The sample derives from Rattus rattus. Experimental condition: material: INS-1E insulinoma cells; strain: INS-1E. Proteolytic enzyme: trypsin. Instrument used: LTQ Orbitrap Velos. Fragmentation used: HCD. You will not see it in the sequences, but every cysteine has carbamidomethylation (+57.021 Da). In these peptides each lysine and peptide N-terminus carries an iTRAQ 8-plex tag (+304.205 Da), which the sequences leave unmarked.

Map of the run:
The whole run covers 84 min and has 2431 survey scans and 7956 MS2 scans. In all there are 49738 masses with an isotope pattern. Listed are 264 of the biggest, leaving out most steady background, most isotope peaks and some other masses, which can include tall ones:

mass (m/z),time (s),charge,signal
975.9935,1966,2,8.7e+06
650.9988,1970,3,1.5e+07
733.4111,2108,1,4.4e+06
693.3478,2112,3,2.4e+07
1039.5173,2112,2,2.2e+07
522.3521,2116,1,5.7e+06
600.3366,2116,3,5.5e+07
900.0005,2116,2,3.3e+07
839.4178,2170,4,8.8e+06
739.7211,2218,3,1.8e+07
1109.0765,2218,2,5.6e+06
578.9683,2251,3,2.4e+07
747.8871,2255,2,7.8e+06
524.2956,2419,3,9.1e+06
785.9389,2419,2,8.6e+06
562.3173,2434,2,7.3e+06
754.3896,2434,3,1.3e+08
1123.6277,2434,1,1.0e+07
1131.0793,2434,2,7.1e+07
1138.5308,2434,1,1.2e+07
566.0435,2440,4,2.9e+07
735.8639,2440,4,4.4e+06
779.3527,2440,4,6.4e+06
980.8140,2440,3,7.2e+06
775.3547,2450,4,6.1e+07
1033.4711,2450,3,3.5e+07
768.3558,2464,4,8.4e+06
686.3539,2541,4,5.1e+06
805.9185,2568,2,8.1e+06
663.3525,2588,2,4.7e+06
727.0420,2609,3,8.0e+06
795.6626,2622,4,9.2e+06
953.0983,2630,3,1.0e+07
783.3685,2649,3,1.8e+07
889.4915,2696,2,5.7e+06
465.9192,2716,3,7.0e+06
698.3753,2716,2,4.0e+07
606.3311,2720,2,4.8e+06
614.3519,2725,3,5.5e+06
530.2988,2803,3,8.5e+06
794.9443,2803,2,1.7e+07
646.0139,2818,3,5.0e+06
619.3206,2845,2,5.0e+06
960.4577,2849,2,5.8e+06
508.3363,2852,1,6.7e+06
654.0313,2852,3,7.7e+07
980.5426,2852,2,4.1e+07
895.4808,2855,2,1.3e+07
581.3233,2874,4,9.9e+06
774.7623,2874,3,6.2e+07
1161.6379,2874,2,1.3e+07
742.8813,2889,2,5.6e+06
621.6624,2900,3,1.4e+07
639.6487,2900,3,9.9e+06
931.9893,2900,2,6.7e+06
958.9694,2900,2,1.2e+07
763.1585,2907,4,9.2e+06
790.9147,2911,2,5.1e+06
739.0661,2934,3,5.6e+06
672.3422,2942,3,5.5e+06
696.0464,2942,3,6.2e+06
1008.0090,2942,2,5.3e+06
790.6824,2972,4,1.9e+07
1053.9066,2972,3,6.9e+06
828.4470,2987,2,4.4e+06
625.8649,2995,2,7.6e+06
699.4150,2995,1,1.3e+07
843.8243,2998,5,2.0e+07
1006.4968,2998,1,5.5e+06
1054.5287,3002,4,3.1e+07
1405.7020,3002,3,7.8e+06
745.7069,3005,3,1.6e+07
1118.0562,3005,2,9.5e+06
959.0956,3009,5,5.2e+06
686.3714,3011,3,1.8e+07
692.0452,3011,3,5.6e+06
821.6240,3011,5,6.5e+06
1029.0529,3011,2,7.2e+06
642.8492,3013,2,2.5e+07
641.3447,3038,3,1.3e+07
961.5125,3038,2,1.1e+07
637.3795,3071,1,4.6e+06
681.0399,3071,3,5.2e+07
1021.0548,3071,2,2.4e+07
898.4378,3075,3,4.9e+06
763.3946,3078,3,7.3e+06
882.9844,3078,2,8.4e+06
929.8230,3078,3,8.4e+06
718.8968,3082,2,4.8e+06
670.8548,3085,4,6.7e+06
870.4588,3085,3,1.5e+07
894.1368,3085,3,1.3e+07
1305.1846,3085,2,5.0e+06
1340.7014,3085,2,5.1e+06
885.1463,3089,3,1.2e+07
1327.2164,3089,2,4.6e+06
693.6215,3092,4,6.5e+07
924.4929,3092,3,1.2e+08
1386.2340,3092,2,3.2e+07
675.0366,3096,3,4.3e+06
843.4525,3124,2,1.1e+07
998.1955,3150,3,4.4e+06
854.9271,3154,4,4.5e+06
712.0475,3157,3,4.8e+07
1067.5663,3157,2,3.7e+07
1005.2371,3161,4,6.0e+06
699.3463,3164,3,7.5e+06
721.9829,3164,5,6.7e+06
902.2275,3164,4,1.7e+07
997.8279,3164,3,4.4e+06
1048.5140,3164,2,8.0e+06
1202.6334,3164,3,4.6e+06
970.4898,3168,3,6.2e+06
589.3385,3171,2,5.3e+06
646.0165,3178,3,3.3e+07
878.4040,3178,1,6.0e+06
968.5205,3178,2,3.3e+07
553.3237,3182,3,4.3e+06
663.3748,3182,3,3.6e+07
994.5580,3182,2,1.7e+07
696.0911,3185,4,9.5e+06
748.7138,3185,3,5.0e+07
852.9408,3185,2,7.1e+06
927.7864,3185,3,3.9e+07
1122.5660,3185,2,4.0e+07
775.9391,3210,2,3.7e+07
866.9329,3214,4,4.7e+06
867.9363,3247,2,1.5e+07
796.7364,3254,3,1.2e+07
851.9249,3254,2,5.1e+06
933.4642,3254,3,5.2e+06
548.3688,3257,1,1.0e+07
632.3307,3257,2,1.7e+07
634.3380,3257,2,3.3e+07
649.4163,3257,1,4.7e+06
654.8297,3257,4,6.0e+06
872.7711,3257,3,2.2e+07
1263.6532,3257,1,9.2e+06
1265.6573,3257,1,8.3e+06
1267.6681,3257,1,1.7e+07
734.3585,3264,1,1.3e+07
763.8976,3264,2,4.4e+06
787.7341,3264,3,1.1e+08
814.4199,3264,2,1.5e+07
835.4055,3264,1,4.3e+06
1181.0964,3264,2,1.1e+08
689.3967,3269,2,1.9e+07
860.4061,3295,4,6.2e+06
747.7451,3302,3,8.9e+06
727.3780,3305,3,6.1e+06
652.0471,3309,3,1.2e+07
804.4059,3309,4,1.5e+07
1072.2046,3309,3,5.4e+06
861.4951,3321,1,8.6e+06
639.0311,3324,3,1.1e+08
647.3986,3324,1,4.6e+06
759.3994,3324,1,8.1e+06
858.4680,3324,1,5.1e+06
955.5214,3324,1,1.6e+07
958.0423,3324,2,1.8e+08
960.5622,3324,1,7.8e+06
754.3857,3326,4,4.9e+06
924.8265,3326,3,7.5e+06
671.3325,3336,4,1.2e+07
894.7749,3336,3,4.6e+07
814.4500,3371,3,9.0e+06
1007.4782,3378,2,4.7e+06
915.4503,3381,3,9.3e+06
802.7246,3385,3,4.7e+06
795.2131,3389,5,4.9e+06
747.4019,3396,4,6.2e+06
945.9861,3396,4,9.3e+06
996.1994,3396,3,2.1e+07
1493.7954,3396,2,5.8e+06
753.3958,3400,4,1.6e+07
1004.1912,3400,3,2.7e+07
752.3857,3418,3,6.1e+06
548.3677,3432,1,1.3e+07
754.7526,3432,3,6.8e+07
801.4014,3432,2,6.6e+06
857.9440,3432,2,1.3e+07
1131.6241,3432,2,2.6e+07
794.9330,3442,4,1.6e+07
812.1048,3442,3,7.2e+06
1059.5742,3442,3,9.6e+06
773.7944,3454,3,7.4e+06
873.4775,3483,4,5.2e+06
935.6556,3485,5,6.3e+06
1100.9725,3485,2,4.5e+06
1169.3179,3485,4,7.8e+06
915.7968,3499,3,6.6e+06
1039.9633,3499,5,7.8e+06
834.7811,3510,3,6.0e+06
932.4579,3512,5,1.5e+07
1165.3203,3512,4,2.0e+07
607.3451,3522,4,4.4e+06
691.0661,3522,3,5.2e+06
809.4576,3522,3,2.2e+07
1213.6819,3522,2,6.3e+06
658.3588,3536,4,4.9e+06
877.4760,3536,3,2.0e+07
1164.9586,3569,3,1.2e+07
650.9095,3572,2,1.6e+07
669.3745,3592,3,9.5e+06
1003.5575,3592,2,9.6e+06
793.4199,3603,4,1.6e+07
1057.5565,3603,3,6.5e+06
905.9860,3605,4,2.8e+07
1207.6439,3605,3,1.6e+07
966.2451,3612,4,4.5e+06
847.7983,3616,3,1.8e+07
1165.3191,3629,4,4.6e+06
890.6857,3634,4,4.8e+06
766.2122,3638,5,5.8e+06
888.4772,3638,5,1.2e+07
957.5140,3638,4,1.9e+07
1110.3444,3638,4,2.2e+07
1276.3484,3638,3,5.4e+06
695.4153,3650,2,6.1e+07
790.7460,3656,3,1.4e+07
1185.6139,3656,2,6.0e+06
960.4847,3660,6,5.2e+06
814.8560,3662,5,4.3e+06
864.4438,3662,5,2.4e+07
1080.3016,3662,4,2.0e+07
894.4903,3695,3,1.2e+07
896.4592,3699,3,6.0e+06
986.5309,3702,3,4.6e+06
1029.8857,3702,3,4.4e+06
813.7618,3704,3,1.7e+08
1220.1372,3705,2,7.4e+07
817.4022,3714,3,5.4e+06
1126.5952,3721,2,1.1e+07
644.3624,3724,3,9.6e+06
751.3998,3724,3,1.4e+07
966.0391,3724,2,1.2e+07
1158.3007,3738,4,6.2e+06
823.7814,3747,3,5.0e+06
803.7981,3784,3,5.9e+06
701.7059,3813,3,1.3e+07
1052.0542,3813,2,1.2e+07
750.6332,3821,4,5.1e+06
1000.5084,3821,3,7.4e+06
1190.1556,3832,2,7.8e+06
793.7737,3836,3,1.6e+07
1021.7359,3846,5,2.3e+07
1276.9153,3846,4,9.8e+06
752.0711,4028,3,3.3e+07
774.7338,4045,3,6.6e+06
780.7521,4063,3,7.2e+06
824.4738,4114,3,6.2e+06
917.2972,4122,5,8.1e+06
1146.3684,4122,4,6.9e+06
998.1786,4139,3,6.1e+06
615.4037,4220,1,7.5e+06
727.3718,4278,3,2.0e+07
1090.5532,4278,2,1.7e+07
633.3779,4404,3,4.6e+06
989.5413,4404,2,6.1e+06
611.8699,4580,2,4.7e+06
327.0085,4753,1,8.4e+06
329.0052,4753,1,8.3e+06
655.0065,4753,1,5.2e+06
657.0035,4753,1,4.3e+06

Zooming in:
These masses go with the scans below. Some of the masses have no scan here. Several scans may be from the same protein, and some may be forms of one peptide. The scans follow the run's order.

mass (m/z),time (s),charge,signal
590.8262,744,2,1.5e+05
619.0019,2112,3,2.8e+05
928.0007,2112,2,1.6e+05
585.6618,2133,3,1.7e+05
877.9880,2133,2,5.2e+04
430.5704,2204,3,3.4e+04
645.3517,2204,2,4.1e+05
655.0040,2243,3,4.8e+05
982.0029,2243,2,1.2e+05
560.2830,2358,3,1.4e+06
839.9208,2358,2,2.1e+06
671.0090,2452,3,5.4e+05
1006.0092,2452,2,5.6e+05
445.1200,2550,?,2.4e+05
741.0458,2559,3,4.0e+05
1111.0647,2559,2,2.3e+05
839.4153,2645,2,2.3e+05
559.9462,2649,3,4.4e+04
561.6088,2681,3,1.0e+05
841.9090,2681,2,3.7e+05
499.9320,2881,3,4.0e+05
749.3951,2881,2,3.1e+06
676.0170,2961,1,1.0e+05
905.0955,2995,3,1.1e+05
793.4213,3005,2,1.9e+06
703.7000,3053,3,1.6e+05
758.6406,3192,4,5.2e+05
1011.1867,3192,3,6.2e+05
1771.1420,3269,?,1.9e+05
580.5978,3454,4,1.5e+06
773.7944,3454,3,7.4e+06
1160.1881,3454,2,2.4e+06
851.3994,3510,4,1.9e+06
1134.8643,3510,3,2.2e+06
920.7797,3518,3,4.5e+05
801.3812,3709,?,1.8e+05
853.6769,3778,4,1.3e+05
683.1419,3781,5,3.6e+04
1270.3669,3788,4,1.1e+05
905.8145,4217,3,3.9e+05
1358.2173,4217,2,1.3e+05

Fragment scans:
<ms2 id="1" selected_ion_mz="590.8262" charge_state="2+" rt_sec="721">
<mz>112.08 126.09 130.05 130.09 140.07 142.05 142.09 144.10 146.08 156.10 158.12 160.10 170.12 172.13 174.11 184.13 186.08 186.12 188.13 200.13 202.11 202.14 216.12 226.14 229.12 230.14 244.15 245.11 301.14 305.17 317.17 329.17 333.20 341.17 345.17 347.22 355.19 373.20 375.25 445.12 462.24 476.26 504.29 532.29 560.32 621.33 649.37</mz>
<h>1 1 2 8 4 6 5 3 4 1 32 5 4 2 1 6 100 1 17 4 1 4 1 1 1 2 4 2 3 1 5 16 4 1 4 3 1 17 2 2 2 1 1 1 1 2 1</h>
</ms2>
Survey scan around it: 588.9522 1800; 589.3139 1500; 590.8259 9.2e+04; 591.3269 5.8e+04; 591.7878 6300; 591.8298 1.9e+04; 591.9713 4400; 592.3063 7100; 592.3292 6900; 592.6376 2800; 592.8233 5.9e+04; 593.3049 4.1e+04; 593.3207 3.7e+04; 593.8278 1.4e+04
Proposed peptide: unassigned

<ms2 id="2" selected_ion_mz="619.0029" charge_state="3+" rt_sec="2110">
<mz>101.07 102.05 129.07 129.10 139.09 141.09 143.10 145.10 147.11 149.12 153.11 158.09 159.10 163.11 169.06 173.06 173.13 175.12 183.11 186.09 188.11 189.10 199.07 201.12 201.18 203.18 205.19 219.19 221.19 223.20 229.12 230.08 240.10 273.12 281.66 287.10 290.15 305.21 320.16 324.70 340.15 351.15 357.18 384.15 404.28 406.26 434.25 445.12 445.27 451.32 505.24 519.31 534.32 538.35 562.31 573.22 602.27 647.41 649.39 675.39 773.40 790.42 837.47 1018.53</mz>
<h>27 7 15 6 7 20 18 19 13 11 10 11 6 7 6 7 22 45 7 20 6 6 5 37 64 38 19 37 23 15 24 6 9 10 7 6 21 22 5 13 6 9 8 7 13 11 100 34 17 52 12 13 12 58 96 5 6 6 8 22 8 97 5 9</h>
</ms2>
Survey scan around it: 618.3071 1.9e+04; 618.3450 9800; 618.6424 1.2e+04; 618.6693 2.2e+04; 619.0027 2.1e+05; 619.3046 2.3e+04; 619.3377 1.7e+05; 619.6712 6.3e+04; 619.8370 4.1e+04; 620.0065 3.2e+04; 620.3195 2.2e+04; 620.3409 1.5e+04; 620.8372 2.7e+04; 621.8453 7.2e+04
Proposed peptide: EQLDLDGGGQSK
Chance of being right: 99%
Fragment assignments: 451.32 (y(1)), 538.35 (y(2)), 837.47 (y(6)), 434.25 (b(1)), 562.31 (b(2)), 675.39 (b(3)), 790.42 (b(4)), 1018.53 (b(6)), 649.39 (y(3)-NH3), 324.70 (y(3)-H2O++), 773.40 (b(4)-NH3), 406.26 (a(1)), 534.32 (a(2)), 647.41 (a(3)), 230.08 (int(DGG)), 273.12 (int(GQS)), 287.10 (int(DGGG)), 357.18 (int(QLD)), 101.07 (imm. Q), 102.05 (imm. E), 305.21 (intact tag)

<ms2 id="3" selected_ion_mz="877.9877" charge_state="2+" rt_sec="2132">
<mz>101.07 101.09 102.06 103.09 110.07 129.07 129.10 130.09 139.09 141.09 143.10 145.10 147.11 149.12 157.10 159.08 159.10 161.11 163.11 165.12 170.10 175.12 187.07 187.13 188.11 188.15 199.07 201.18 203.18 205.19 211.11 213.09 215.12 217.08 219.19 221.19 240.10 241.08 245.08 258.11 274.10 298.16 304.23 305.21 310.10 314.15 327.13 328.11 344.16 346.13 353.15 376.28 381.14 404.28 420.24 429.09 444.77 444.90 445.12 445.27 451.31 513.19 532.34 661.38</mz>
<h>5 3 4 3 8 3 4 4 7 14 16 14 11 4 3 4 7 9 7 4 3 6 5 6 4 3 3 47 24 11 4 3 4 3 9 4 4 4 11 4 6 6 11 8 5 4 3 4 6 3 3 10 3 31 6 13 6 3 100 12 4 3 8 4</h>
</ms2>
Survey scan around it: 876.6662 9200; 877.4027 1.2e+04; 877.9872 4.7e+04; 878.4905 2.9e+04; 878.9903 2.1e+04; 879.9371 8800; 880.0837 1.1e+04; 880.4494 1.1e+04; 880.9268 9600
Proposed peptide: VQESADELQK
Chance of being right: 90%
Fragment assignments: 451.31 (y(1)), 404.28 (b(1)), 532.34 (b(2)), 661.38 (b(3)), 376.28 (a(1)), 101.07 (imm. Q), 102.06 (imm. E), 305.21 (intact tag)

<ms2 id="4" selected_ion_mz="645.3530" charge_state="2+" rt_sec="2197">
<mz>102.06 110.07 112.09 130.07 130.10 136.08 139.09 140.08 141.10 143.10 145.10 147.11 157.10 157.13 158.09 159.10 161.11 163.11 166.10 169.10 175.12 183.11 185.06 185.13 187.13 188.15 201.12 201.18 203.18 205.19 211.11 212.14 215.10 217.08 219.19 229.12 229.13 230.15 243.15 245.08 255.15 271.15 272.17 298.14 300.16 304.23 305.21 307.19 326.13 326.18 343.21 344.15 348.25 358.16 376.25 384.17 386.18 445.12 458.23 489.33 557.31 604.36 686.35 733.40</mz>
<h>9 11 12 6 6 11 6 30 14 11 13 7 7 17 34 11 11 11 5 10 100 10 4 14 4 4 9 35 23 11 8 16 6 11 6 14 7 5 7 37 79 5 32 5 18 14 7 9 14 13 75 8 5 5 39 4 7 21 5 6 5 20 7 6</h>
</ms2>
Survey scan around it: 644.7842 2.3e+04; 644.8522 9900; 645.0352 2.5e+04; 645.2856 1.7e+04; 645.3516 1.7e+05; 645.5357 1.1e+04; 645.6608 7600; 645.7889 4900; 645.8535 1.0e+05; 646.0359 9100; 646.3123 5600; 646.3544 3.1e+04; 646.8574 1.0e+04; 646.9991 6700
Proposed peptide: ALDEVDAPR
Chance of being right: 99%
Fragment assignments: 175.12 (y(1)), 272.17 (y(2)), 343.21 (y(3)), 458.23 (y(4)), 557.31 (y(5)), 686.35 (y(6)), 376.25 (b(1)), 489.33 (b(2)), 604.36 (b(3)), 733.40 (b(4)), 158.09 (y(1)-NH3), 255.15 (y(2)-NH3), 326.18 (y(3)-NH3), 348.25 (a(1)), 141.10 (int(AP-CO)), 169.10 (int(AP)), 201.12 (int(LD-CO)), 215.10 (int(VD)), 217.08 (int(DE-CO)), 229.12 (int(LD)), 245.08 (int(DE)), 326.13 (int(DEV-H2O)), 344.15 (int(DEV)), 358.16 (int(LDE)), 102.06 (imm. E), 112.09 (imm. R-NH3), 305.21 (intact tag)

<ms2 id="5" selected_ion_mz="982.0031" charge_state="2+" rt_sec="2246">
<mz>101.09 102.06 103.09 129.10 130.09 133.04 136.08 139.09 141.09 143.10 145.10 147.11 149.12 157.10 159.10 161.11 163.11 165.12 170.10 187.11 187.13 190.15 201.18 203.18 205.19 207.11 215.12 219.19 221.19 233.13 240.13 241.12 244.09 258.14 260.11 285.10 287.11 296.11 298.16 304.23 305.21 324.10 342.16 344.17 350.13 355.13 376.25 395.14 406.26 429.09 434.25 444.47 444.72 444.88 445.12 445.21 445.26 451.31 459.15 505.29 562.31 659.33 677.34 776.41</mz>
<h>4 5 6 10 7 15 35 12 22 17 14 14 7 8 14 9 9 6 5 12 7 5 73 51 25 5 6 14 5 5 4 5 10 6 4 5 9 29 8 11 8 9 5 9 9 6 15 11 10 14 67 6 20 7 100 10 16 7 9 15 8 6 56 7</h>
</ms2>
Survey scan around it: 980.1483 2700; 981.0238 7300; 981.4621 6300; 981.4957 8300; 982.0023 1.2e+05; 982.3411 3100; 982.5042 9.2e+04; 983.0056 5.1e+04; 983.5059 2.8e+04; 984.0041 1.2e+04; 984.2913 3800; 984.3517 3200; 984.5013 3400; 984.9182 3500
Proposed peptide: EAGDVCYADVQK
Chance of being right: 99%
Fragment assignments: 451.31 (y(1)), 434.25 (b(1)), 505.29 (b(2)), 562.31 (b(3)), 677.34 (b(4)), 659.33 (b(4)-H2O), 406.26 (a(1)), 244.09 (int(AGD)), 350.13 (int(YAD)), 395.14 (int(CYA)), 102.06 (imm. E), 133.04 (imm. C(cam)), 136.08 (imm. Y), 305.21 (intact tag)

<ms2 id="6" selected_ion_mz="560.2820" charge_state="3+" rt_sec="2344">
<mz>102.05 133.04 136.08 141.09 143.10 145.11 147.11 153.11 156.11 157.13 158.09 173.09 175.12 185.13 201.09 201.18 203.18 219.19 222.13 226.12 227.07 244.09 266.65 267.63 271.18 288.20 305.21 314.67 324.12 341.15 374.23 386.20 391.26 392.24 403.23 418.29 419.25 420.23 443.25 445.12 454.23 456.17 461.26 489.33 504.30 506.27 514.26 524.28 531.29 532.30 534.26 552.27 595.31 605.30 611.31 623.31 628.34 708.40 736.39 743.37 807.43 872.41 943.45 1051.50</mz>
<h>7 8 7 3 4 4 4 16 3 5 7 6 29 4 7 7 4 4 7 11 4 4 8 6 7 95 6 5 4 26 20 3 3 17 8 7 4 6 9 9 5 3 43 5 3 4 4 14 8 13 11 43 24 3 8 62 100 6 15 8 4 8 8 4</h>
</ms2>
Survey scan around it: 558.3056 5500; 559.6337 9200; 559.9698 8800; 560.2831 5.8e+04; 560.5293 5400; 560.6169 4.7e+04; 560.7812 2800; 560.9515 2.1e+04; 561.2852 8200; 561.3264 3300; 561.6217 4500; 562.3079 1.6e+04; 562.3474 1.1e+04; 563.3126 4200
Proposed peptide: SCALAEDPQDLR
Chance of being right: 99%
Fragment assignments: 175.12 (y(1)), 288.20 (y(2)), 403.23 (y(3)), 531.29 (y(4)), 628.34 (y(5)), 314.67 (y(5)++), 743.37 (y(6)), 872.41 (y(7)), 943.45 (y(8)), 392.24 (b(1)), 552.27 (b(2)), 623.31 (b(3)), 736.39 (b(4)), 807.43 (b(5)), 1051.50 (b(7)), 158.09 (y(1)-NH3), 271.18 (y(2)-NH3), 386.20 (y(3)-NH3), 514.26 (y(4)-NH3), 611.31 (y(5)-NH3), 534.26 (b(2)-H2O), 605.30 (b(3)-H2O), 524.28 (a(2)), 595.31 (a(3)), 708.40 (a(4)), 157.13 (int(AL-CO)), 173.09 (int(AE-CO)), 185.13 (int(AL)), 201.09 (int(AE)), 226.12 (int(PQ)), 244.09 (int(QD)), 341.15 (int(DPQ)), 454.23 (int(PQDL)), 456.17 (int(DPQD)), 102.05 (imm. E), 133.04 (imm. C(cam)), 305.21 (intact tag)

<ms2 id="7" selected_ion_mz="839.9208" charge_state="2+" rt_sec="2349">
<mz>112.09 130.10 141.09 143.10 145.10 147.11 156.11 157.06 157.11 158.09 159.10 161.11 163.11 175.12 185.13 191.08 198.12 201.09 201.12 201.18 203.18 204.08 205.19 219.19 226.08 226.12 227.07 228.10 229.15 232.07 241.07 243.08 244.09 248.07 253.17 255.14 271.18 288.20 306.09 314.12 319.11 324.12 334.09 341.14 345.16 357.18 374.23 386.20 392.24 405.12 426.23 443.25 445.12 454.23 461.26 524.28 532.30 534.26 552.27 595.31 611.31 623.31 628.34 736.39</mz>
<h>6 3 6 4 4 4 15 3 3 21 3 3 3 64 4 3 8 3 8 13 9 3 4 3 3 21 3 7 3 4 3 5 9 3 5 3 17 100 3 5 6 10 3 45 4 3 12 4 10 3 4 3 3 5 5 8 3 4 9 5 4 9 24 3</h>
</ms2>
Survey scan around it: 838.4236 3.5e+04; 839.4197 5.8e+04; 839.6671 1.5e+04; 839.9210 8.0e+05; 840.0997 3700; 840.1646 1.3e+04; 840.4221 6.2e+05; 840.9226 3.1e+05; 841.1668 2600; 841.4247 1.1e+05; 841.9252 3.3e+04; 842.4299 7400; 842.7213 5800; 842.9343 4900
Same neutral mass as scan 6, at another charge and at about the same time. Recurring here: scan 6's b(1), b(2), b(3), b(4), y(1), y(2) and y(5).
Proposed peptide: SCALAEDPQDLR
Chance of being right: 99%
Fragment assignments: 175.12 (y(1)), 288.20 (y(2)), 628.34 (y(5)), 392.24 (b(1)), 552.27 (b(2)), 623.31 (b(3)), 736.39 (b(4)), 157.11 (y(1)-H2O), 158.09 (y(1)-NH3), 271.18 (y(2)-NH3), 386.20 (y(3)-NH3), 611.31 (y(5)-NH3), 534.26 (b(2)-H2O), 524.28 (a(2)), 595.31 (a(3)), 185.13 (int(AL)), 198.12 (int(PQ-CO)), 201.09 (int(AE)), 204.08 (int(CA-CO)), 226.12 (int(PQ)), 232.07 (int(CA)), 244.09 (int(QD)), 341.14 (int(DPQ)), 345.16 (int(CAL)), 357.18 (int(QDL)), 454.23 (int(PQDL)), 112.09 (imm. R-NH3)

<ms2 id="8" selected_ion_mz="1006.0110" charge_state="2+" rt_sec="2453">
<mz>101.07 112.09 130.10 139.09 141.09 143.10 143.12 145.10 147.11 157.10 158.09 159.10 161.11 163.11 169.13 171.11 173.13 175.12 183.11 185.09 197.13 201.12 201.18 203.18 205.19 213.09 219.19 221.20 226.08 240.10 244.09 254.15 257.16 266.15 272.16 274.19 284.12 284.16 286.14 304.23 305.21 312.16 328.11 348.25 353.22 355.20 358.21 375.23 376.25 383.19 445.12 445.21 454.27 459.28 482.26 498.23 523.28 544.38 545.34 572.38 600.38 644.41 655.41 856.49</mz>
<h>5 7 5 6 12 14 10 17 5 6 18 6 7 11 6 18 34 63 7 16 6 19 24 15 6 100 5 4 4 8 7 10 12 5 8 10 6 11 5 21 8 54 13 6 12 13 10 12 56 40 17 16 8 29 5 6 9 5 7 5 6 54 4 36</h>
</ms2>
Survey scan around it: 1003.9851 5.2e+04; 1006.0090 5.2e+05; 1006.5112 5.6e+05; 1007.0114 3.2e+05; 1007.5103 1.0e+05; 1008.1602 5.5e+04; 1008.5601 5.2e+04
Proposed peptide: AM[Oxidation]LM[Oxidation]EQDPDVAVTVR
Chance of being right: 99%
Fragment assignments: 175.12 (y(1)), 274.19 (y(2)), 375.23 (y(3)), 545.34 (y(5)), 644.41 (y(6)), 856.49 (y(8)), 376.25 (b(1)), 523.28 (b(2)), 158.09 (y(1)-NH3), 257.16 (y(2)-NH3), 358.21 (y(3)-NH3), 459.28 (b(2)-CH4SO), 572.38 (b(3)-CH4SO), 348.25 (a(1)), 254.15 (int(AVT-H2O)), 272.16 (int(AVT)), 286.14 (int(DVA)), 312.16 (int(PDV)), 328.11 (int(DPD)), 383.19 (int(PDVA)), 482.26 (int(PDVAV)), 101.07 (imm. Q), 112.09 (imm. R-NH3), 305.21 (intact tag)

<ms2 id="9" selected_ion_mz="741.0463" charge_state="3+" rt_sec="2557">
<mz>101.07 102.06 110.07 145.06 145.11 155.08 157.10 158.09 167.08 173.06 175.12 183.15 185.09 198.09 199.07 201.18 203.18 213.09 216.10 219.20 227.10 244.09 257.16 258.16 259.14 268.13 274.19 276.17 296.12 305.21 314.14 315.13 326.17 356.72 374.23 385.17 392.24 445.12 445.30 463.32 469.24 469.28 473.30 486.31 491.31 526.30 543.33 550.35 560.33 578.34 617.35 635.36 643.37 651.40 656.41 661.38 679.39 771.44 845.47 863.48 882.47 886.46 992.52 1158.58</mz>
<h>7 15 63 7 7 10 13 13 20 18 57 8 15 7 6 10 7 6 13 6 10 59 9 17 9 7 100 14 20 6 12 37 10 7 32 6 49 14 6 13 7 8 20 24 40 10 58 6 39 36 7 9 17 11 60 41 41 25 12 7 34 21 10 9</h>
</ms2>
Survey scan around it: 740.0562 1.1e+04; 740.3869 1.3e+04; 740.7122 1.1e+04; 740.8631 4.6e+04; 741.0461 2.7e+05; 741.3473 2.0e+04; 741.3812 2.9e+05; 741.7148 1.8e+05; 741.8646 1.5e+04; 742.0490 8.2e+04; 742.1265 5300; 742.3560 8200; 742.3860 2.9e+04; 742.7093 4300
Proposed peptide: SVSTPSEAGSQDDLGPLTR
Chance of being right: 99%
Fragment assignments: 175.12 (y(1)), 276.17 (y(2)), 486.31 (y(4)), 543.33 (y(5)), 656.41 (y(6)), 771.44 (y(7)), 886.46 (y(8)), 1158.58 (y(11)), 392.24 (b(1)), 491.31 (b(2)), 578.34 (b(3)), 679.39 (b(4)), 863.48 (b(6)), 992.52 (b(7)), 158.09 (y(1)-NH3), 258.16 (y(2)-H2O), 259.14 (y(2)-NH3), 469.28 (y(4)-NH3), 526.30 (y(5)-NH3), 473.30 (b(2)-H2O), 560.33 (b(3)-H2O), 661.38 (b(4)-H2O), 845.47 (b(6)-H2O), 463.32 (a(2)), 550.35 (a(3)), 651.40 (a(4)), 145.06 (int(GS)), 155.08 (int(GP)), 157.10 (int(PS-CO)), 167.08 (int(PS-H2O)), 185.09 (int(PS)), 198.09 (int(SQ-H2O)), 216.10 (int(SQ)), 244.09 (int(QD)), 296.12 (int(PSE-H2O)), 314.14 (int(PSE)), 385.17 (int(PSEA)), 101.07 (imm. Q), 102.06 (imm. E), 305.21 (intact tag)

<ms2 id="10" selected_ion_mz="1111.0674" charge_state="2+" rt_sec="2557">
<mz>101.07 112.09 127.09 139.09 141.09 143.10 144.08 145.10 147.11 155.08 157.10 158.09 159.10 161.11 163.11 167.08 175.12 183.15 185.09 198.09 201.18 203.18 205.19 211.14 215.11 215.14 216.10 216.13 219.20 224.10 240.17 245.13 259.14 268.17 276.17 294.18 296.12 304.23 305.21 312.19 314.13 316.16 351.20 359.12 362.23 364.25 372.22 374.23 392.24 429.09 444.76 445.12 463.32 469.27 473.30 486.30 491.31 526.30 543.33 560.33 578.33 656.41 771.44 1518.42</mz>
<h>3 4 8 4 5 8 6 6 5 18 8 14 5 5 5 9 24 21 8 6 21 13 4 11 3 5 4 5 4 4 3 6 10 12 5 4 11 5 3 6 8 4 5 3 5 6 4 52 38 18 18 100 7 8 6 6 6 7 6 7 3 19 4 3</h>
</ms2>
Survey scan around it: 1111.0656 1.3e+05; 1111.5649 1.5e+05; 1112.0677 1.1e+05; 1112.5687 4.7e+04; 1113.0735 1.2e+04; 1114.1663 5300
The same neutral mass as scan 9, at another charge and at about the same time. Shared peaks include scan 9's b(2), b(3), y(1), y(2), y(4), y(5), y(6) and y(7).
Proposed peptide: SVSTPSEAGSQDDLGPLTR
Chance of being right: 99%
Fragment assignments: 175.12 (y(1)), 276.17 (y(2)), 486.30 (y(4)), 543.33 (y(5)), 656.41 (y(6)), 771.44 (y(7)), 392.24 (b(1)), 491.31 (b(2)), 578.33 (b(3)), 158.09 (y(1)-NH3), 259.14 (y(2)-NH3), 372.22 (y(3)-NH3), 469.27 (y(4)-NH3), 526.30 (y(5)-NH3), 473.30 (b(2)-H2O), 560.33 (b(3)-H2O), 364.25 (a(1)), 463.32 (a(2)), 198.09 (int(AGS-H2O)), 216.10 (int(AGS)), 268.17 (int(LGP)), 294.18 (int(PLT-H2O)), 296.12 (int(PSE-H2O)), 312.19 (int(PLT)), 314.13 (int(PSE)), 359.12 (int(QDD)), 101.07 (imm. Q), 112.09 (imm. R-NH3), 305.21 (intact tag)

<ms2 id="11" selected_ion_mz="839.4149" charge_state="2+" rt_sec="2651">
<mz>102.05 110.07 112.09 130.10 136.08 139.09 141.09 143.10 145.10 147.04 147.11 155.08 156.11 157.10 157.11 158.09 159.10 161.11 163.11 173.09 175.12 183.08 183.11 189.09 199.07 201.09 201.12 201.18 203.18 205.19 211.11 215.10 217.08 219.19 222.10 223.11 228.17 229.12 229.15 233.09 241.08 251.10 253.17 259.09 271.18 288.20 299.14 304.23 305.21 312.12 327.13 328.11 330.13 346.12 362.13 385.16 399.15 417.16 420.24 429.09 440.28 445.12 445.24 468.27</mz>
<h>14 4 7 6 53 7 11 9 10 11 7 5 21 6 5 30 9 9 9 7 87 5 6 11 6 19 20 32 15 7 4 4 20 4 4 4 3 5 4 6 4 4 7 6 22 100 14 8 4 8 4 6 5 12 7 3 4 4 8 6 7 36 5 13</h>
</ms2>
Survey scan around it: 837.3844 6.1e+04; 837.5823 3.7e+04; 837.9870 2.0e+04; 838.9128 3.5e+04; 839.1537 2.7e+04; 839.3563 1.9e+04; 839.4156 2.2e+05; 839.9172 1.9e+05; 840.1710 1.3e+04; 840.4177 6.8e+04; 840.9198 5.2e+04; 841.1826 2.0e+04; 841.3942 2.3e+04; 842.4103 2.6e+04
Proposed peptide: YYSEEAEVDLR
Chance of being right: 90%
Fragment assignments: 175.12 (y(1)), 288.20 (y(2)), 468.27 (b(1)), 157.11 (y(1)-H2O), 158.09 (y(1)-NH3), 271.18 (y(2)-NH3), 440.28 (a(1)), 312.12 (int(EEA-H2O)), 328.11 (int(SEE-H2O)), 330.13 (int(EEA)), 346.12 (int(SEE)), 417.16 (int(SEEA)), 102.05 (imm. E), 112.09 (imm. R-NH3), 136.08 (imm. Y), 305.21 (intact tag)

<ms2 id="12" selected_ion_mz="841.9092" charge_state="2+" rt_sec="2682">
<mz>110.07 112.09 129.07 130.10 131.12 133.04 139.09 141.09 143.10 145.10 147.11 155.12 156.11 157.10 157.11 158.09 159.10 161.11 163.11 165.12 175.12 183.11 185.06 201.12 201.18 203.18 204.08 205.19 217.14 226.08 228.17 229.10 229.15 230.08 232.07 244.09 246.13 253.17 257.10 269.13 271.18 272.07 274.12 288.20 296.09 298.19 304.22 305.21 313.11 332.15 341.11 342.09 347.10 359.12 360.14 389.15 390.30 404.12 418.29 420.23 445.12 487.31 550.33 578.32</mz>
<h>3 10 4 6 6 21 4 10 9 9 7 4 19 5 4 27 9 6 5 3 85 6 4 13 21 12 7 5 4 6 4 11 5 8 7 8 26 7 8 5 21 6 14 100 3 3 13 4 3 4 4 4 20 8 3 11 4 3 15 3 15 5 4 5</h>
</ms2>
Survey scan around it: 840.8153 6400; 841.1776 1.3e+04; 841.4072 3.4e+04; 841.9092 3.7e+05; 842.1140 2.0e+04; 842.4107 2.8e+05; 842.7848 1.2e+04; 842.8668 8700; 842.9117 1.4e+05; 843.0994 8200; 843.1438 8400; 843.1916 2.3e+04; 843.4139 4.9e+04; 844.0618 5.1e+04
Proposed peptide: LCLDNECADLR
Chance of being right: 90%
Fragment assignments: 175.12 (y(1)), 288.20 (y(2)), 418.29 (b(1)), 578.32 (b(2)), 157.11 (y(1)-H2O), 158.09 (y(1)-NH3), 271.18 (y(2)-NH3), 390.30 (a(1)), 550.33 (a(2)), 341.11 (int(DNE-H2O)), 347.10 (int(CAD)), 359.12 (int(DNE)), 389.15 (int(CLD)), 404.12 (int(NEC)), 112.09 (imm. R-NH3), 133.04 (imm. C(cam)), 305.21 (intact tag)

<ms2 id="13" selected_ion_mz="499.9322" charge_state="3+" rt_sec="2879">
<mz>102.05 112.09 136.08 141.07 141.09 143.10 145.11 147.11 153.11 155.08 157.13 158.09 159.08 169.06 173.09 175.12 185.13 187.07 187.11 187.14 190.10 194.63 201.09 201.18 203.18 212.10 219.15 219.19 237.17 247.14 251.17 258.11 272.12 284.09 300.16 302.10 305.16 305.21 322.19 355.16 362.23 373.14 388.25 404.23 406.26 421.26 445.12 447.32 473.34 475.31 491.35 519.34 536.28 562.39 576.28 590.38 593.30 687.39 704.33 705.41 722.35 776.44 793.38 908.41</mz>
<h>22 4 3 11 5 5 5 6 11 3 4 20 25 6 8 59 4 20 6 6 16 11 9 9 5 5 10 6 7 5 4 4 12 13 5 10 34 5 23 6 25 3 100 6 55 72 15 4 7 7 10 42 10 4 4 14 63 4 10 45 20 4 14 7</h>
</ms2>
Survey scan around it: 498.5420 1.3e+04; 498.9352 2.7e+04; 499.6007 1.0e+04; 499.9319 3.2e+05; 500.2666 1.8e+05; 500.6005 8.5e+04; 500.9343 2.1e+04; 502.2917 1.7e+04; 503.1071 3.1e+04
Proposed peptide: TLADAEGDVFR
Chance of being right: 99%
Fragment assignments: 175.12 (y(1)), 322.19 (y(2)), 421.26 (y(3)), 536.28 (y(4)), 593.30 (y(5)), 722.35 (y(6)), 793.38 (y(7)), 908.41 (y(8)), 406.26 (b(1)), 519.34 (b(2)), 590.38 (b(3)), 705.41 (b(4)), 776.44 (b(5)), 158.09 (y(1)-NH3), 305.16 (y(2)-NH3), 404.23 (y(3)-NH3), 576.28 (y(5)-NH3), 704.33 (y(6)-H2O), 687.39 (b(4)-H2O), 491.35 (a(2)), 562.39 (a(3)), 157.13 (int(LA-CO)), 159.08 (int(AD-CO)), 173.09 (int(AE-CO)), 185.13 (int(LA)), 187.07 (int(AD)), 201.09 (int(AE)), 219.15 (int(VF-CO)), 247.14 (int(VF)), 258.11 (int(ADA)), 272.12 (int(GDV)), 284.09 (int(EGD-H2O)), 300.16 (int(LAD)), 302.10 (int(EGD)), 373.14 (int(DAEG)), 102.05 (imm. E), 112.09 (imm. R-NH3), 305.21 (intact tag)

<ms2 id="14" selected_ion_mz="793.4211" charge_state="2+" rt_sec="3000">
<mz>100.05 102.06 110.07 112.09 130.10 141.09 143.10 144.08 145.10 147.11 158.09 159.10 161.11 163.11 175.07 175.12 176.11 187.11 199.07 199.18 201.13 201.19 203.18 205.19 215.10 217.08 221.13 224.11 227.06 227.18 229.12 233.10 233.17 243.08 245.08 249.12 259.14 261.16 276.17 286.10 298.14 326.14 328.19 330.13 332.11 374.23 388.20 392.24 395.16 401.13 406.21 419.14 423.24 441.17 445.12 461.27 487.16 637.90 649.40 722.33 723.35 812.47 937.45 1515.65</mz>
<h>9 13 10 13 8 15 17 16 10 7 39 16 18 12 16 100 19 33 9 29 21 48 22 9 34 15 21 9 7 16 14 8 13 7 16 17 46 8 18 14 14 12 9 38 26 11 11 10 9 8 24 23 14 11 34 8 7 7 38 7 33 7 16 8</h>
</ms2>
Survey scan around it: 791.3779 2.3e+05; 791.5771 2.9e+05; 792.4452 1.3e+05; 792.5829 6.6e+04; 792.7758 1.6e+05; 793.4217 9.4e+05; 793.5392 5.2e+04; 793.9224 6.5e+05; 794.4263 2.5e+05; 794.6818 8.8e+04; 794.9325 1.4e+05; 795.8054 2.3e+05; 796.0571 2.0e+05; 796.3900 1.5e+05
Proposed peptide: SSEDVDIIFTR
Chance of being right: 99%
Fragment assignments: 175.12 (y(1)), 276.17 (y(2)), 423.24 (y(3)), 649.40 (y(5)), 392.24 (b(1)), 723.35 (b(4)), 937.45 (b(6)), 158.09 (y(1)-NH3), 259.14 (y(2)-NH3), 406.21 (y(3)-NH3), 461.27 (b(2)-H2O), 328.19 (int(VDI)), 330.13 (int(DVD)), 332.11 (int(SED)), 102.06 (imm. E), 112.09 (imm. R-NH3)

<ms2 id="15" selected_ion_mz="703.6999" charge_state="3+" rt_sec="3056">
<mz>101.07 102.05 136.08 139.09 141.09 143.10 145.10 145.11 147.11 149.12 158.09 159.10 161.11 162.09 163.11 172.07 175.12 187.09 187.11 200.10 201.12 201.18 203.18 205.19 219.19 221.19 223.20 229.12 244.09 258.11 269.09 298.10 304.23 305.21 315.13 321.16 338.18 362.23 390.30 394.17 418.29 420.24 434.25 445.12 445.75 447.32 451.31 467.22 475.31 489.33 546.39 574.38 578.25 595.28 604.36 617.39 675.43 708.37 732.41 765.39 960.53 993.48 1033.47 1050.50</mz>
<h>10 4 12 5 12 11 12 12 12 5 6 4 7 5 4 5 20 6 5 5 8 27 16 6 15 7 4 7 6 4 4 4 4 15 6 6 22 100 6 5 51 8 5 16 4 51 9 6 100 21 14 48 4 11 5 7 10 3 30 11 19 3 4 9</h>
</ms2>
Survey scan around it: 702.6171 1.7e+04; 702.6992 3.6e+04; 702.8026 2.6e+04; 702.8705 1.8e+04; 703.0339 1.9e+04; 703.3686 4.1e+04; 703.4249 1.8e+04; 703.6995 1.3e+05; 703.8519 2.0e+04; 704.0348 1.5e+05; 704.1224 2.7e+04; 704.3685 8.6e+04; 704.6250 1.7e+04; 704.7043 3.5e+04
Proposed peptide: LAQDLDVGNNGLQEYR
Chance of being right: 99%
Fragment assignments: 175.12 (y(1)), 338.18 (y(2)), 467.22 (y(3)), 595.28 (y(4)), 708.37 (y(5)), 765.39 (y(6)), 993.48 (y(8)), 1050.50 (y(9)), 418.29 (b(1)), 489.33 (b(2)), 617.39 (b(3)), 732.41 (b(4)), 960.53 (b(6)), 158.09 (y(1)-NH3), 321.16 (y(2)-NH3), 578.25 (y(4)-NH3), 1033.47 (y(9)-NH3), 390.30 (a(1)), 315.13 (int(AQD)), 101.07 (imm. Q), 102.05 (imm. E), 136.08 (imm. Y), 305.21 (intact tag)

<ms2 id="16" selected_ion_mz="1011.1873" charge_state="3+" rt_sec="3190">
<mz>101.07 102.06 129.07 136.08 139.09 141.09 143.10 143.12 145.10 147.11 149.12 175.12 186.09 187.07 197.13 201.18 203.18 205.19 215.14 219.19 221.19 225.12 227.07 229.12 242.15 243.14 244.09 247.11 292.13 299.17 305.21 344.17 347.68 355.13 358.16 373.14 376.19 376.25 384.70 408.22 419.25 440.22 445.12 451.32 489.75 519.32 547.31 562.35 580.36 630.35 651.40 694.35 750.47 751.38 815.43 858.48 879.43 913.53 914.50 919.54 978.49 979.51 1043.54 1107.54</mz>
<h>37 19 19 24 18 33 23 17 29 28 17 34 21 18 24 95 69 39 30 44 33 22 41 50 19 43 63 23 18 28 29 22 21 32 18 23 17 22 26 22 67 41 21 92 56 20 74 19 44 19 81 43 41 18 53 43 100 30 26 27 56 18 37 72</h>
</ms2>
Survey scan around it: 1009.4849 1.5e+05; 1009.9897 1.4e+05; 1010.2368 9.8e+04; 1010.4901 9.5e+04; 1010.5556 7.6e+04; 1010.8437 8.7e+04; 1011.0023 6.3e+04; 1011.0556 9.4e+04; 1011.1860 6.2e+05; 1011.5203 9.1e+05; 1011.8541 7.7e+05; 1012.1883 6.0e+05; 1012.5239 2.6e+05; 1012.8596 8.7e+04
Proposed peptide: NQM[Oxidation]GQVEIEDQVEGLQYVAEK
Chance of being right: 99%
Fragment assignments: 451.32 (y(1)), 580.36 (y(2)), 651.40 (y(3)), 750.47 (y(4)), 913.53 (y(5)), 419.25 (b(1)), 547.31 (b(2)), 694.35 (b(3)), 751.38 (b(4)), 879.43 (b(5)), 978.49 (b(6)), 1107.54 (b(7)), 562.35 (y(2)-H2O), 630.35 (b(3)-CH4SO), 815.43 (b(5)-CH4SO), 914.50 (b(6)-CH4SO), 1043.54 (b(7)-CH4SO), 519.32 (a(2)), 299.17 (int(GLQ)), 355.13 (int(EDQ-H2O)), 358.16 (int(IED)), 373.14 (int(EDQ)), 101.07 (imm. Q), 102.06 (imm. E), 136.08 (imm. Y), 305.21 (intact tag), 979.51 (b(6) 13C)

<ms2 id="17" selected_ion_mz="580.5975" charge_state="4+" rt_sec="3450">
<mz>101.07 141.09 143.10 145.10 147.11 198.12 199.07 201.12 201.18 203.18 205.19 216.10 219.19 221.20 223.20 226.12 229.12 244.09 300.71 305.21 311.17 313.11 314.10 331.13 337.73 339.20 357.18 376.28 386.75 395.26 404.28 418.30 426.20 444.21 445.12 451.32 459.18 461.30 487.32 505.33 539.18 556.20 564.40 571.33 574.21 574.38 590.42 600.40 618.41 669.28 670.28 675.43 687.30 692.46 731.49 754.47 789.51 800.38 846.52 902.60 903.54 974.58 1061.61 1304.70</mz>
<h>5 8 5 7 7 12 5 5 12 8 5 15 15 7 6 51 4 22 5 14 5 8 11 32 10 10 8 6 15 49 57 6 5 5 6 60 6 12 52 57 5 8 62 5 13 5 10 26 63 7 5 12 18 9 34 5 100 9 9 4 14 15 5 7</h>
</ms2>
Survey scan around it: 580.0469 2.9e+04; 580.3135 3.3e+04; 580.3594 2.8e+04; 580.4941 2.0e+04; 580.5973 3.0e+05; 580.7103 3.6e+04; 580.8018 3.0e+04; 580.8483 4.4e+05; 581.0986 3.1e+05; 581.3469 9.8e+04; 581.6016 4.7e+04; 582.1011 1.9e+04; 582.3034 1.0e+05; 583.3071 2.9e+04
Proposed peptide: VTILN[Deamidated]GASQDLIPQLK
Chance of being right: 99%
Fragment assignments: 451.32 (y(1)), 564.40 (y(2)), 692.46 (y(3)), 789.51 (y(4)), 395.26 (y(4)++), 902.60 (y(5)), 404.28 (b(1)), 505.33 (b(2)), 618.41 (b(3)), 731.49 (b(4)), 846.52 (b(5)), 903.54 (b(6)), 974.58 (b(7)), 1061.61 (b(8)), 1304.70 (b(10)), 675.43 (y(3)-NH3), 386.75 (y(4)-NH3++), 487.32 (b(2)-H2O), 600.40 (b(3)-H2O), 376.28 (a(1)), 590.42 (a(3)), 198.12 (int(PQ-CO)), 201.12 (int(LN[Deamidated]-CO)), 216.10 (int(SQ)), 226.12 (int(PQ)), 229.12 (int(LN[Deamidated])), 244.09 (int(QD)), 313.11 (int(SQD-H2O)), 331.13 (int(SQD)), 339.20 (int(IPQ)), 357.18 (int(QDL)), 444.21 (int(SQDL)), 101.07 (imm. Q), 305.21 (intact tag)

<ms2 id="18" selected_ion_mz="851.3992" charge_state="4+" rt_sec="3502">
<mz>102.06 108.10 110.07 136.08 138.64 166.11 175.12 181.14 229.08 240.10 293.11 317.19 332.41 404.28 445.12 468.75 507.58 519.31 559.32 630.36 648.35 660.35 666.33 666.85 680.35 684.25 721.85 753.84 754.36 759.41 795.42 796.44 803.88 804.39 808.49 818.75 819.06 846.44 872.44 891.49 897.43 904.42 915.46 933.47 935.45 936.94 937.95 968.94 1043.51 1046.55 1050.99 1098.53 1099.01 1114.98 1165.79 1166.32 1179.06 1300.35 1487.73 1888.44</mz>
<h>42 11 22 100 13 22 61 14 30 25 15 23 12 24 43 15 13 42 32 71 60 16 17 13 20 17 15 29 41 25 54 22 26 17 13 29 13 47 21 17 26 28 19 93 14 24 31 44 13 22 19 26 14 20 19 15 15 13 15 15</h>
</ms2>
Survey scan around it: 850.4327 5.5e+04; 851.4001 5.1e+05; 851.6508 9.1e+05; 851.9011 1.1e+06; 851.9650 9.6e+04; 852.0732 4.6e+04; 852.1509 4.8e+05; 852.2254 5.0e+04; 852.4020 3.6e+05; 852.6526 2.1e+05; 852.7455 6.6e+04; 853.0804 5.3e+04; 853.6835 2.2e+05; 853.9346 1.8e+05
Proposed peptide: VDEFPLCGHM[Oxidation]VSDEYEQLSSEALEAAR
Chance of being right: 99%
Fragment assignments: 175.12 (y(1)), 317.19 (y(3)), 559.32 (y(5)), 630.36 (y(6)), 759.41 (y(7)), 846.44 (y(8)), 933.47 (y(9)), 1046.55 (y(10)), 404.28 (b(1)), 519.31 (b(2)), 648.35 (b(3)), 795.42 (b(4)), 680.35 (b(9)++), 753.84 (b(10)++), 904.42 (b(13)++), 968.94 (b(14)++), 1114.98 (b(16)++), 1179.06 (b(17)++), 915.46 (y(9)-H2O), 293.11 (int(EY)), 102.06 (imm. E), 110.07 (imm. H), 136.08 (imm. Y)

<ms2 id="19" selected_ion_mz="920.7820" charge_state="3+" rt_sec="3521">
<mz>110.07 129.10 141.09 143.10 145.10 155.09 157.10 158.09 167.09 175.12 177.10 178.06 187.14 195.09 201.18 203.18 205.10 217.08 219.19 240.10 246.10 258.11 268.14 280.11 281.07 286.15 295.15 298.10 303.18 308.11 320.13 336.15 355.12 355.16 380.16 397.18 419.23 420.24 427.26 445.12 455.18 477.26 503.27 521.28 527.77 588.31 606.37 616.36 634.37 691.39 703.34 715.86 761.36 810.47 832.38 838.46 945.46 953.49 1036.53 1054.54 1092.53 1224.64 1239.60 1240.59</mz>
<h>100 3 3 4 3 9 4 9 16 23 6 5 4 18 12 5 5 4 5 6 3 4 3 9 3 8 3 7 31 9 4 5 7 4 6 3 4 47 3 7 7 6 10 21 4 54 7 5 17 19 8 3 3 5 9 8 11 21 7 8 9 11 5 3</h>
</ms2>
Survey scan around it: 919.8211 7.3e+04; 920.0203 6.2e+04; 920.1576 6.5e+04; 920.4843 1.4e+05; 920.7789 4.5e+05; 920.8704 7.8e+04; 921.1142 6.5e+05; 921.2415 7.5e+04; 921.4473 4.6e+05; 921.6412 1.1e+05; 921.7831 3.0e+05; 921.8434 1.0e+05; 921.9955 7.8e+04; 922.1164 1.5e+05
Proposed peptide: DTIGFDTLGHCFFLEDGVEQR
Chance of being right: 99%
Fragment assignments: 175.12 (y(1)), 303.18 (y(2)), 588.31 (y(5)), 703.34 (y(6)), 832.38 (y(7)), 945.46 (y(8)), 1092.53 (y(9)), 1239.60 (y(10)), 420.24 (b(1)), 521.28 (b(2)), 634.37 (b(3)), 691.39 (b(4)), 838.46 (b(5)), 953.49 (b(6)), 1054.54 (b(7)), 1224.64 (b(9)), 158.09 (y(1)-NH3), 286.15 (y(2)-NH3), 503.27 (b(2)-H2O), 616.36 (b(3)-H2O), 1036.53 (b(7)-H2O), 606.37 (a(3)), 810.47 (a(5)), 129.10 (int(GV-CO)), 157.10 (int(GV)), 167.09 (int(GH-CO)), 177.10 (int(GF-CO)), 195.09 (int(GH)), 205.10 (int(GF)), 217.08 (int(DT)), 240.10 (int(EQ-H2O)), 258.11 (int(EQ)), 280.11 (int(CF-CO)), 295.15 (int(FF)), 298.10 (int(HC)), 308.11 (int(CF)), 320.13 (int(GFD)), 355.12 (int(GHC)), 419.23 (int(TIGF)), 455.18 (int(CFF)), 110.07 (imm. H), 1240.59 (y(10) 13C)

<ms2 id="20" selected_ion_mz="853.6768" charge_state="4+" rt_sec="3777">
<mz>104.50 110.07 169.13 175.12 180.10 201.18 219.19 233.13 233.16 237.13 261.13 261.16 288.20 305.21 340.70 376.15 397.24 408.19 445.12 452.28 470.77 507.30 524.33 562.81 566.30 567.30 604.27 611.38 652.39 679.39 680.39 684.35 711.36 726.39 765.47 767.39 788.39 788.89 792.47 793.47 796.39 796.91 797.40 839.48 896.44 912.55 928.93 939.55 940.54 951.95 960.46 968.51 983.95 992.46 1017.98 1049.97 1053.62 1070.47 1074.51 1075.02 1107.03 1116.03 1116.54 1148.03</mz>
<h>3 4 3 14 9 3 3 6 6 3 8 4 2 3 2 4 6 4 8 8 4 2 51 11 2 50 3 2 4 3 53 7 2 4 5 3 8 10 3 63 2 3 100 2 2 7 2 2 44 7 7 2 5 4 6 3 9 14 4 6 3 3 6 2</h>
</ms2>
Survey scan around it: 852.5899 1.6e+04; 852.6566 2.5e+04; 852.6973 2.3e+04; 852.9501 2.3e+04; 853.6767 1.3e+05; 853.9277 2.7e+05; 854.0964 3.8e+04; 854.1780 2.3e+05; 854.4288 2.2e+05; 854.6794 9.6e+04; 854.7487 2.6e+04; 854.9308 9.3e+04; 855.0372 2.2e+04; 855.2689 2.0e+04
Proposed peptide: FDLLFIM[Oxidation]LDQM[Oxidation]DPEQDREISDHVLR
Chance of being right: 99%
Fragment assignments: 175.12 (y(1)), 288.20 (y(2)), 524.33 (y(4)), 726.39 (y(6)), 839.48 (y(7)), 968.51 (y(8)), 562.81 (y(9)++), 684.35 (y(11)++), 797.40 (y(13)++), 992.46 (y(16)++), 1049.97 (y(17)++), 452.28 (b(1)), 567.30 (b(2)), 680.39 (b(3)), 793.47 (b(4)), 940.54 (b(5)), 1053.62 (b(6)), 507.30 (y(4)-NH3), 788.39 (y(13)-H2O++), 788.89 (y(13)-NH3++), 960.46 (y(16)-CH4SO++), 983.95 (y(16)-NH3++), 1017.98 (y(17)-CH4SO++), 652.39 (a(3)), 765.47 (a(4)), 912.55 (a(5)), 233.13 (int(IM[Oxidation]-CO)), 233.16 (int(LF-CO)), 237.13 (int(HV)), 261.13 (int(IM[Oxidation])), 261.16 (int(LF)), 376.15 (int(M[Oxidation]LD)), 408.19 (int(FIM[Oxidation])), 110.07 (imm. H), 305.21 (intact tag)

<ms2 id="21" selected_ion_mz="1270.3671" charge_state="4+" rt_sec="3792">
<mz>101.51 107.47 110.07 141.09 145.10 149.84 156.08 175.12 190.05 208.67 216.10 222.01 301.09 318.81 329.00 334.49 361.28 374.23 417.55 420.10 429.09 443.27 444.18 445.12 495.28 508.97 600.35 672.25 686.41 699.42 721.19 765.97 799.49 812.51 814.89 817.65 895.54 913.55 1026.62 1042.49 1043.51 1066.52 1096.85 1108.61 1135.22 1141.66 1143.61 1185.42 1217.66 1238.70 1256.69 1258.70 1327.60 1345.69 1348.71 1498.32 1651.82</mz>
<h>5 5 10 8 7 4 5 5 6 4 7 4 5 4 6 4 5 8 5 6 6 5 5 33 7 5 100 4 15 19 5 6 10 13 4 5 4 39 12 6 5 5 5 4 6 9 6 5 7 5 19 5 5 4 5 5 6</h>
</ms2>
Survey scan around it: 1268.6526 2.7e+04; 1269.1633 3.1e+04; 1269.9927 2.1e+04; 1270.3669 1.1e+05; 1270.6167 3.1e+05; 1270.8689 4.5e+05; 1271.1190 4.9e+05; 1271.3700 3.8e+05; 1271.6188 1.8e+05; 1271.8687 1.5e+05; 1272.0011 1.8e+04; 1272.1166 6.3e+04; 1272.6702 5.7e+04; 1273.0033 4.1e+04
Proposed peptide: unknown

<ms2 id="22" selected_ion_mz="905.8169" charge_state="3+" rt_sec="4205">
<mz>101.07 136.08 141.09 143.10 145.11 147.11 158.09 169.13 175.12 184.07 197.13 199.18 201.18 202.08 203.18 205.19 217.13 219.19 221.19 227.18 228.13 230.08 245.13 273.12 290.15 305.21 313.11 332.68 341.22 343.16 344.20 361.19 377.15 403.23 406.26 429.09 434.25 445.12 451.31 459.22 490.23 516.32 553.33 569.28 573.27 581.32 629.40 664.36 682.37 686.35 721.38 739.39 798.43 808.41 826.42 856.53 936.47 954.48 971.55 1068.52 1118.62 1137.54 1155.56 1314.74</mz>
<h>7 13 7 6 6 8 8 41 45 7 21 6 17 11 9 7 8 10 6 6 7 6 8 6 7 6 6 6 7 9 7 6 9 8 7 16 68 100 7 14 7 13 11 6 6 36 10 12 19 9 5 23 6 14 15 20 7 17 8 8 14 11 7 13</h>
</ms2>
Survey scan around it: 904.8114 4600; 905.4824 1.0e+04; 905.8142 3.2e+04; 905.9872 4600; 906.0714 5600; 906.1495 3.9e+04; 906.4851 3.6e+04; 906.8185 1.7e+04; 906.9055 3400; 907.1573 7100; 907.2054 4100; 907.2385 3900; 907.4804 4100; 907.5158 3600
Proposed peptide: EFTGSQNSVFPVFDNLLLLDR
Chance of being right: 99%
Fragment assignments: 175.12 (y(1)), 290.15 (y(2)), 403.23 (y(3)), 516.32 (y(4)), 629.40 (y(5)), 856.53 (y(7)), 971.55 (y(8)), 1118.62 (y(9)), 1314.74 (y(11)), 434.25 (b(1)), 581.32 (b(2)), 682.37 (b(3)), 739.39 (b(4)), 826.42 (b(5)), 954.48 (b(6)), 1068.52 (b(7)), 1155.56 (b(8)), 158.09 (y(1)-NH3), 273.12 (y(2)-NH3), 664.36 (b(3)-H2O), 721.38 (b(4)-H2O), 808.41 (b(5)-H2O), 936.47 (b(6)-H2O), 1137.54 (b(8)-H2O), 406.26 (a(1)), 553.33 (a(2)), 798.43 (a(5)), 169.13 (int(PV-CO)), 184.07 (int(NS-H2O)), 197.13 (int(PV)), 199.18 (int(LL-CO)), 202.08 (int(NS)), 217.13 (int(FP-CO)), 227.18 (int(LL)), 228.13 (int(NL)), 230.08 (int(DN)), 245.13 (int(FP)), 341.22 (int(NLL)), 343.16 (int(DNL)), 344.20 (int(VFP)), 377.15 (int(FDN)), 459.22 (int(PVFD)), 490.23 (int(FDNL)), 573.27 (int(PVFDN)), 686.35 (int(PVFDNL)), 101.07 (imm. Q), 305.21 (intact tag)

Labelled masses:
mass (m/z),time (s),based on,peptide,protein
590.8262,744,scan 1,unknown,-
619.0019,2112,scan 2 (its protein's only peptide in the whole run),EQLDLDGGGQSK,Zfp407 (rests on one peptide)
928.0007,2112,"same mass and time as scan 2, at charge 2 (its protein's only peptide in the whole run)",EQLDLDGGGQSK,Zfp407 (rests on one peptide)
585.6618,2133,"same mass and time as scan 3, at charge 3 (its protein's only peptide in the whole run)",VQESADELQK,Arf5 (rests on one peptide)
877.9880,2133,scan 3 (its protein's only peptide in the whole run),VQESADELQK,Arf5 (rests on one peptide)
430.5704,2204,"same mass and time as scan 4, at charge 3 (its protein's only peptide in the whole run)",ALDEVDAPR,Pcdha13 (rests on one peptide)
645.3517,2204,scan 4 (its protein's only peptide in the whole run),ALDEVDAPR,Pcdha13 (rests on one peptide)
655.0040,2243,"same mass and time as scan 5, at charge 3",EAGDVCYADVQK,Srsf9
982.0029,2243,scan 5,EAGDVCYADVQK,Srsf9
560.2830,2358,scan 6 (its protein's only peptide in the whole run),SCALAEDPQDLR,Ccar1 (rests on one peptide)
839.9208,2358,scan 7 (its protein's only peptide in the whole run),SCALAEDPQDLR,Ccar1 (rests on one peptide)
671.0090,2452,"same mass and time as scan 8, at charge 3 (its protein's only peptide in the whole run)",AM[Oxidation]LM[Oxidation]EQDPDVAVTVR,Noc3l (rests on one peptide)
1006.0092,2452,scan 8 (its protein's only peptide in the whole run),AM[Oxidation]LM[Oxidation]EQDPDVAVTVR,Noc3l (rests on one peptide)
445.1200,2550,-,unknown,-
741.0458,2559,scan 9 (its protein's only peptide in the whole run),SVSTPSEAGSQDDLGPLTR,Dync1i1 (rests on one peptide)
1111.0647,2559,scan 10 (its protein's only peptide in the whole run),SVSTPSEAGSQDDLGPLTR,Dync1i1 (rests on one peptide)
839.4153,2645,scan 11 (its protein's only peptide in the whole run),YYSEEAEVDLR,Thoc5 (rests on one peptide)
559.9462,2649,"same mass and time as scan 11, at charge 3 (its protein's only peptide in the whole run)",YYSEEAEVDLR,Thoc5 (rests on one peptide)
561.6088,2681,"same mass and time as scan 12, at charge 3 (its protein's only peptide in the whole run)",LCLDNECADLR,Mtcl2 (rests on one peptide)
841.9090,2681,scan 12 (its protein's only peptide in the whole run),LCLDNECADLR,Mtcl2 (rests on one peptide)
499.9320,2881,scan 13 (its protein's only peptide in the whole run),TLADAEGDVFR,Aldh6a1 (rests on one peptide)
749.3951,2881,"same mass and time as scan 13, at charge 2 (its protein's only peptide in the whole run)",TLADAEGDVFR,Aldh6a1 (rests on one peptide)
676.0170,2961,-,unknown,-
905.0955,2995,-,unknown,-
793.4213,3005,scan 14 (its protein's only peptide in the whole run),SSEDVDIIFTR,Rapgef4 (rests on one peptide)
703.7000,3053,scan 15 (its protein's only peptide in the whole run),LAQDLDVGNNGLQEYR,Pcdhb9 (rests on one peptide)
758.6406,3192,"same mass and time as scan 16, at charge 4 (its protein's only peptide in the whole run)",NQM[Oxidation]GQVEIEDQVEGLQYVAEK,Dpp9 (rests on one peptide)
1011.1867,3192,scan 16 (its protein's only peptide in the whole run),NQM[Oxidation]GQVEIEDQVEGLQYVAEK,Dpp9 (rests on one peptide)
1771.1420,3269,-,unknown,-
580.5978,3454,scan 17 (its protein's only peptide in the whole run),VTILN[Deamidated]GASQDLIPQLK,Comt (rests on one peptide)
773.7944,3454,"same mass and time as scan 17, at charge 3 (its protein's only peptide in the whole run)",VTILN[Deamidated]GASQDLIPQLK,Comt (rests on one peptide)
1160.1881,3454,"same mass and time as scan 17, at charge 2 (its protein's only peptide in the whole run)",VTILN[Deamidated]GASQDLIPQLK,Comt (rests on one peptide)
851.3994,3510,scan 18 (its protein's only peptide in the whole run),VDEFPLCGHM[Oxidation]VSDEYEQLSSEALEAAR,Rpl10 (rests on one peptide)
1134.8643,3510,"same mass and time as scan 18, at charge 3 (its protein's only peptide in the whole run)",VDEFPLCGHM[Oxidation]VSDEYEQLSSEALEAAR,Rpl10 (rests on one peptide)
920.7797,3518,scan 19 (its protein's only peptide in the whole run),DTIGFDTLGHCFFLEDGVEQR,Cemip2 (rests on one peptide)
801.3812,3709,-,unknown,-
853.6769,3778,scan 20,FDLLFIM[Oxidation]LDQM[Oxidation]DPEQDREISDHVLR,Mcm3
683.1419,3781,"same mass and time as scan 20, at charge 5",FDLLFIM[Oxidation]LDQM[Oxidation]DPEQDREISDHVLR,Mcm3
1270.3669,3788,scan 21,unknown,-
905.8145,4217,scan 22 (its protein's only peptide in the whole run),EFTGSQNSVFPVFDNLLLLDR,Vps33a (rests on one peptide)
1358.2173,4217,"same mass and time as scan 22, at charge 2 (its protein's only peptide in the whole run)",EFTGSQNSVFPVFDNLLLLDR,Vps33a (rests on one peptide)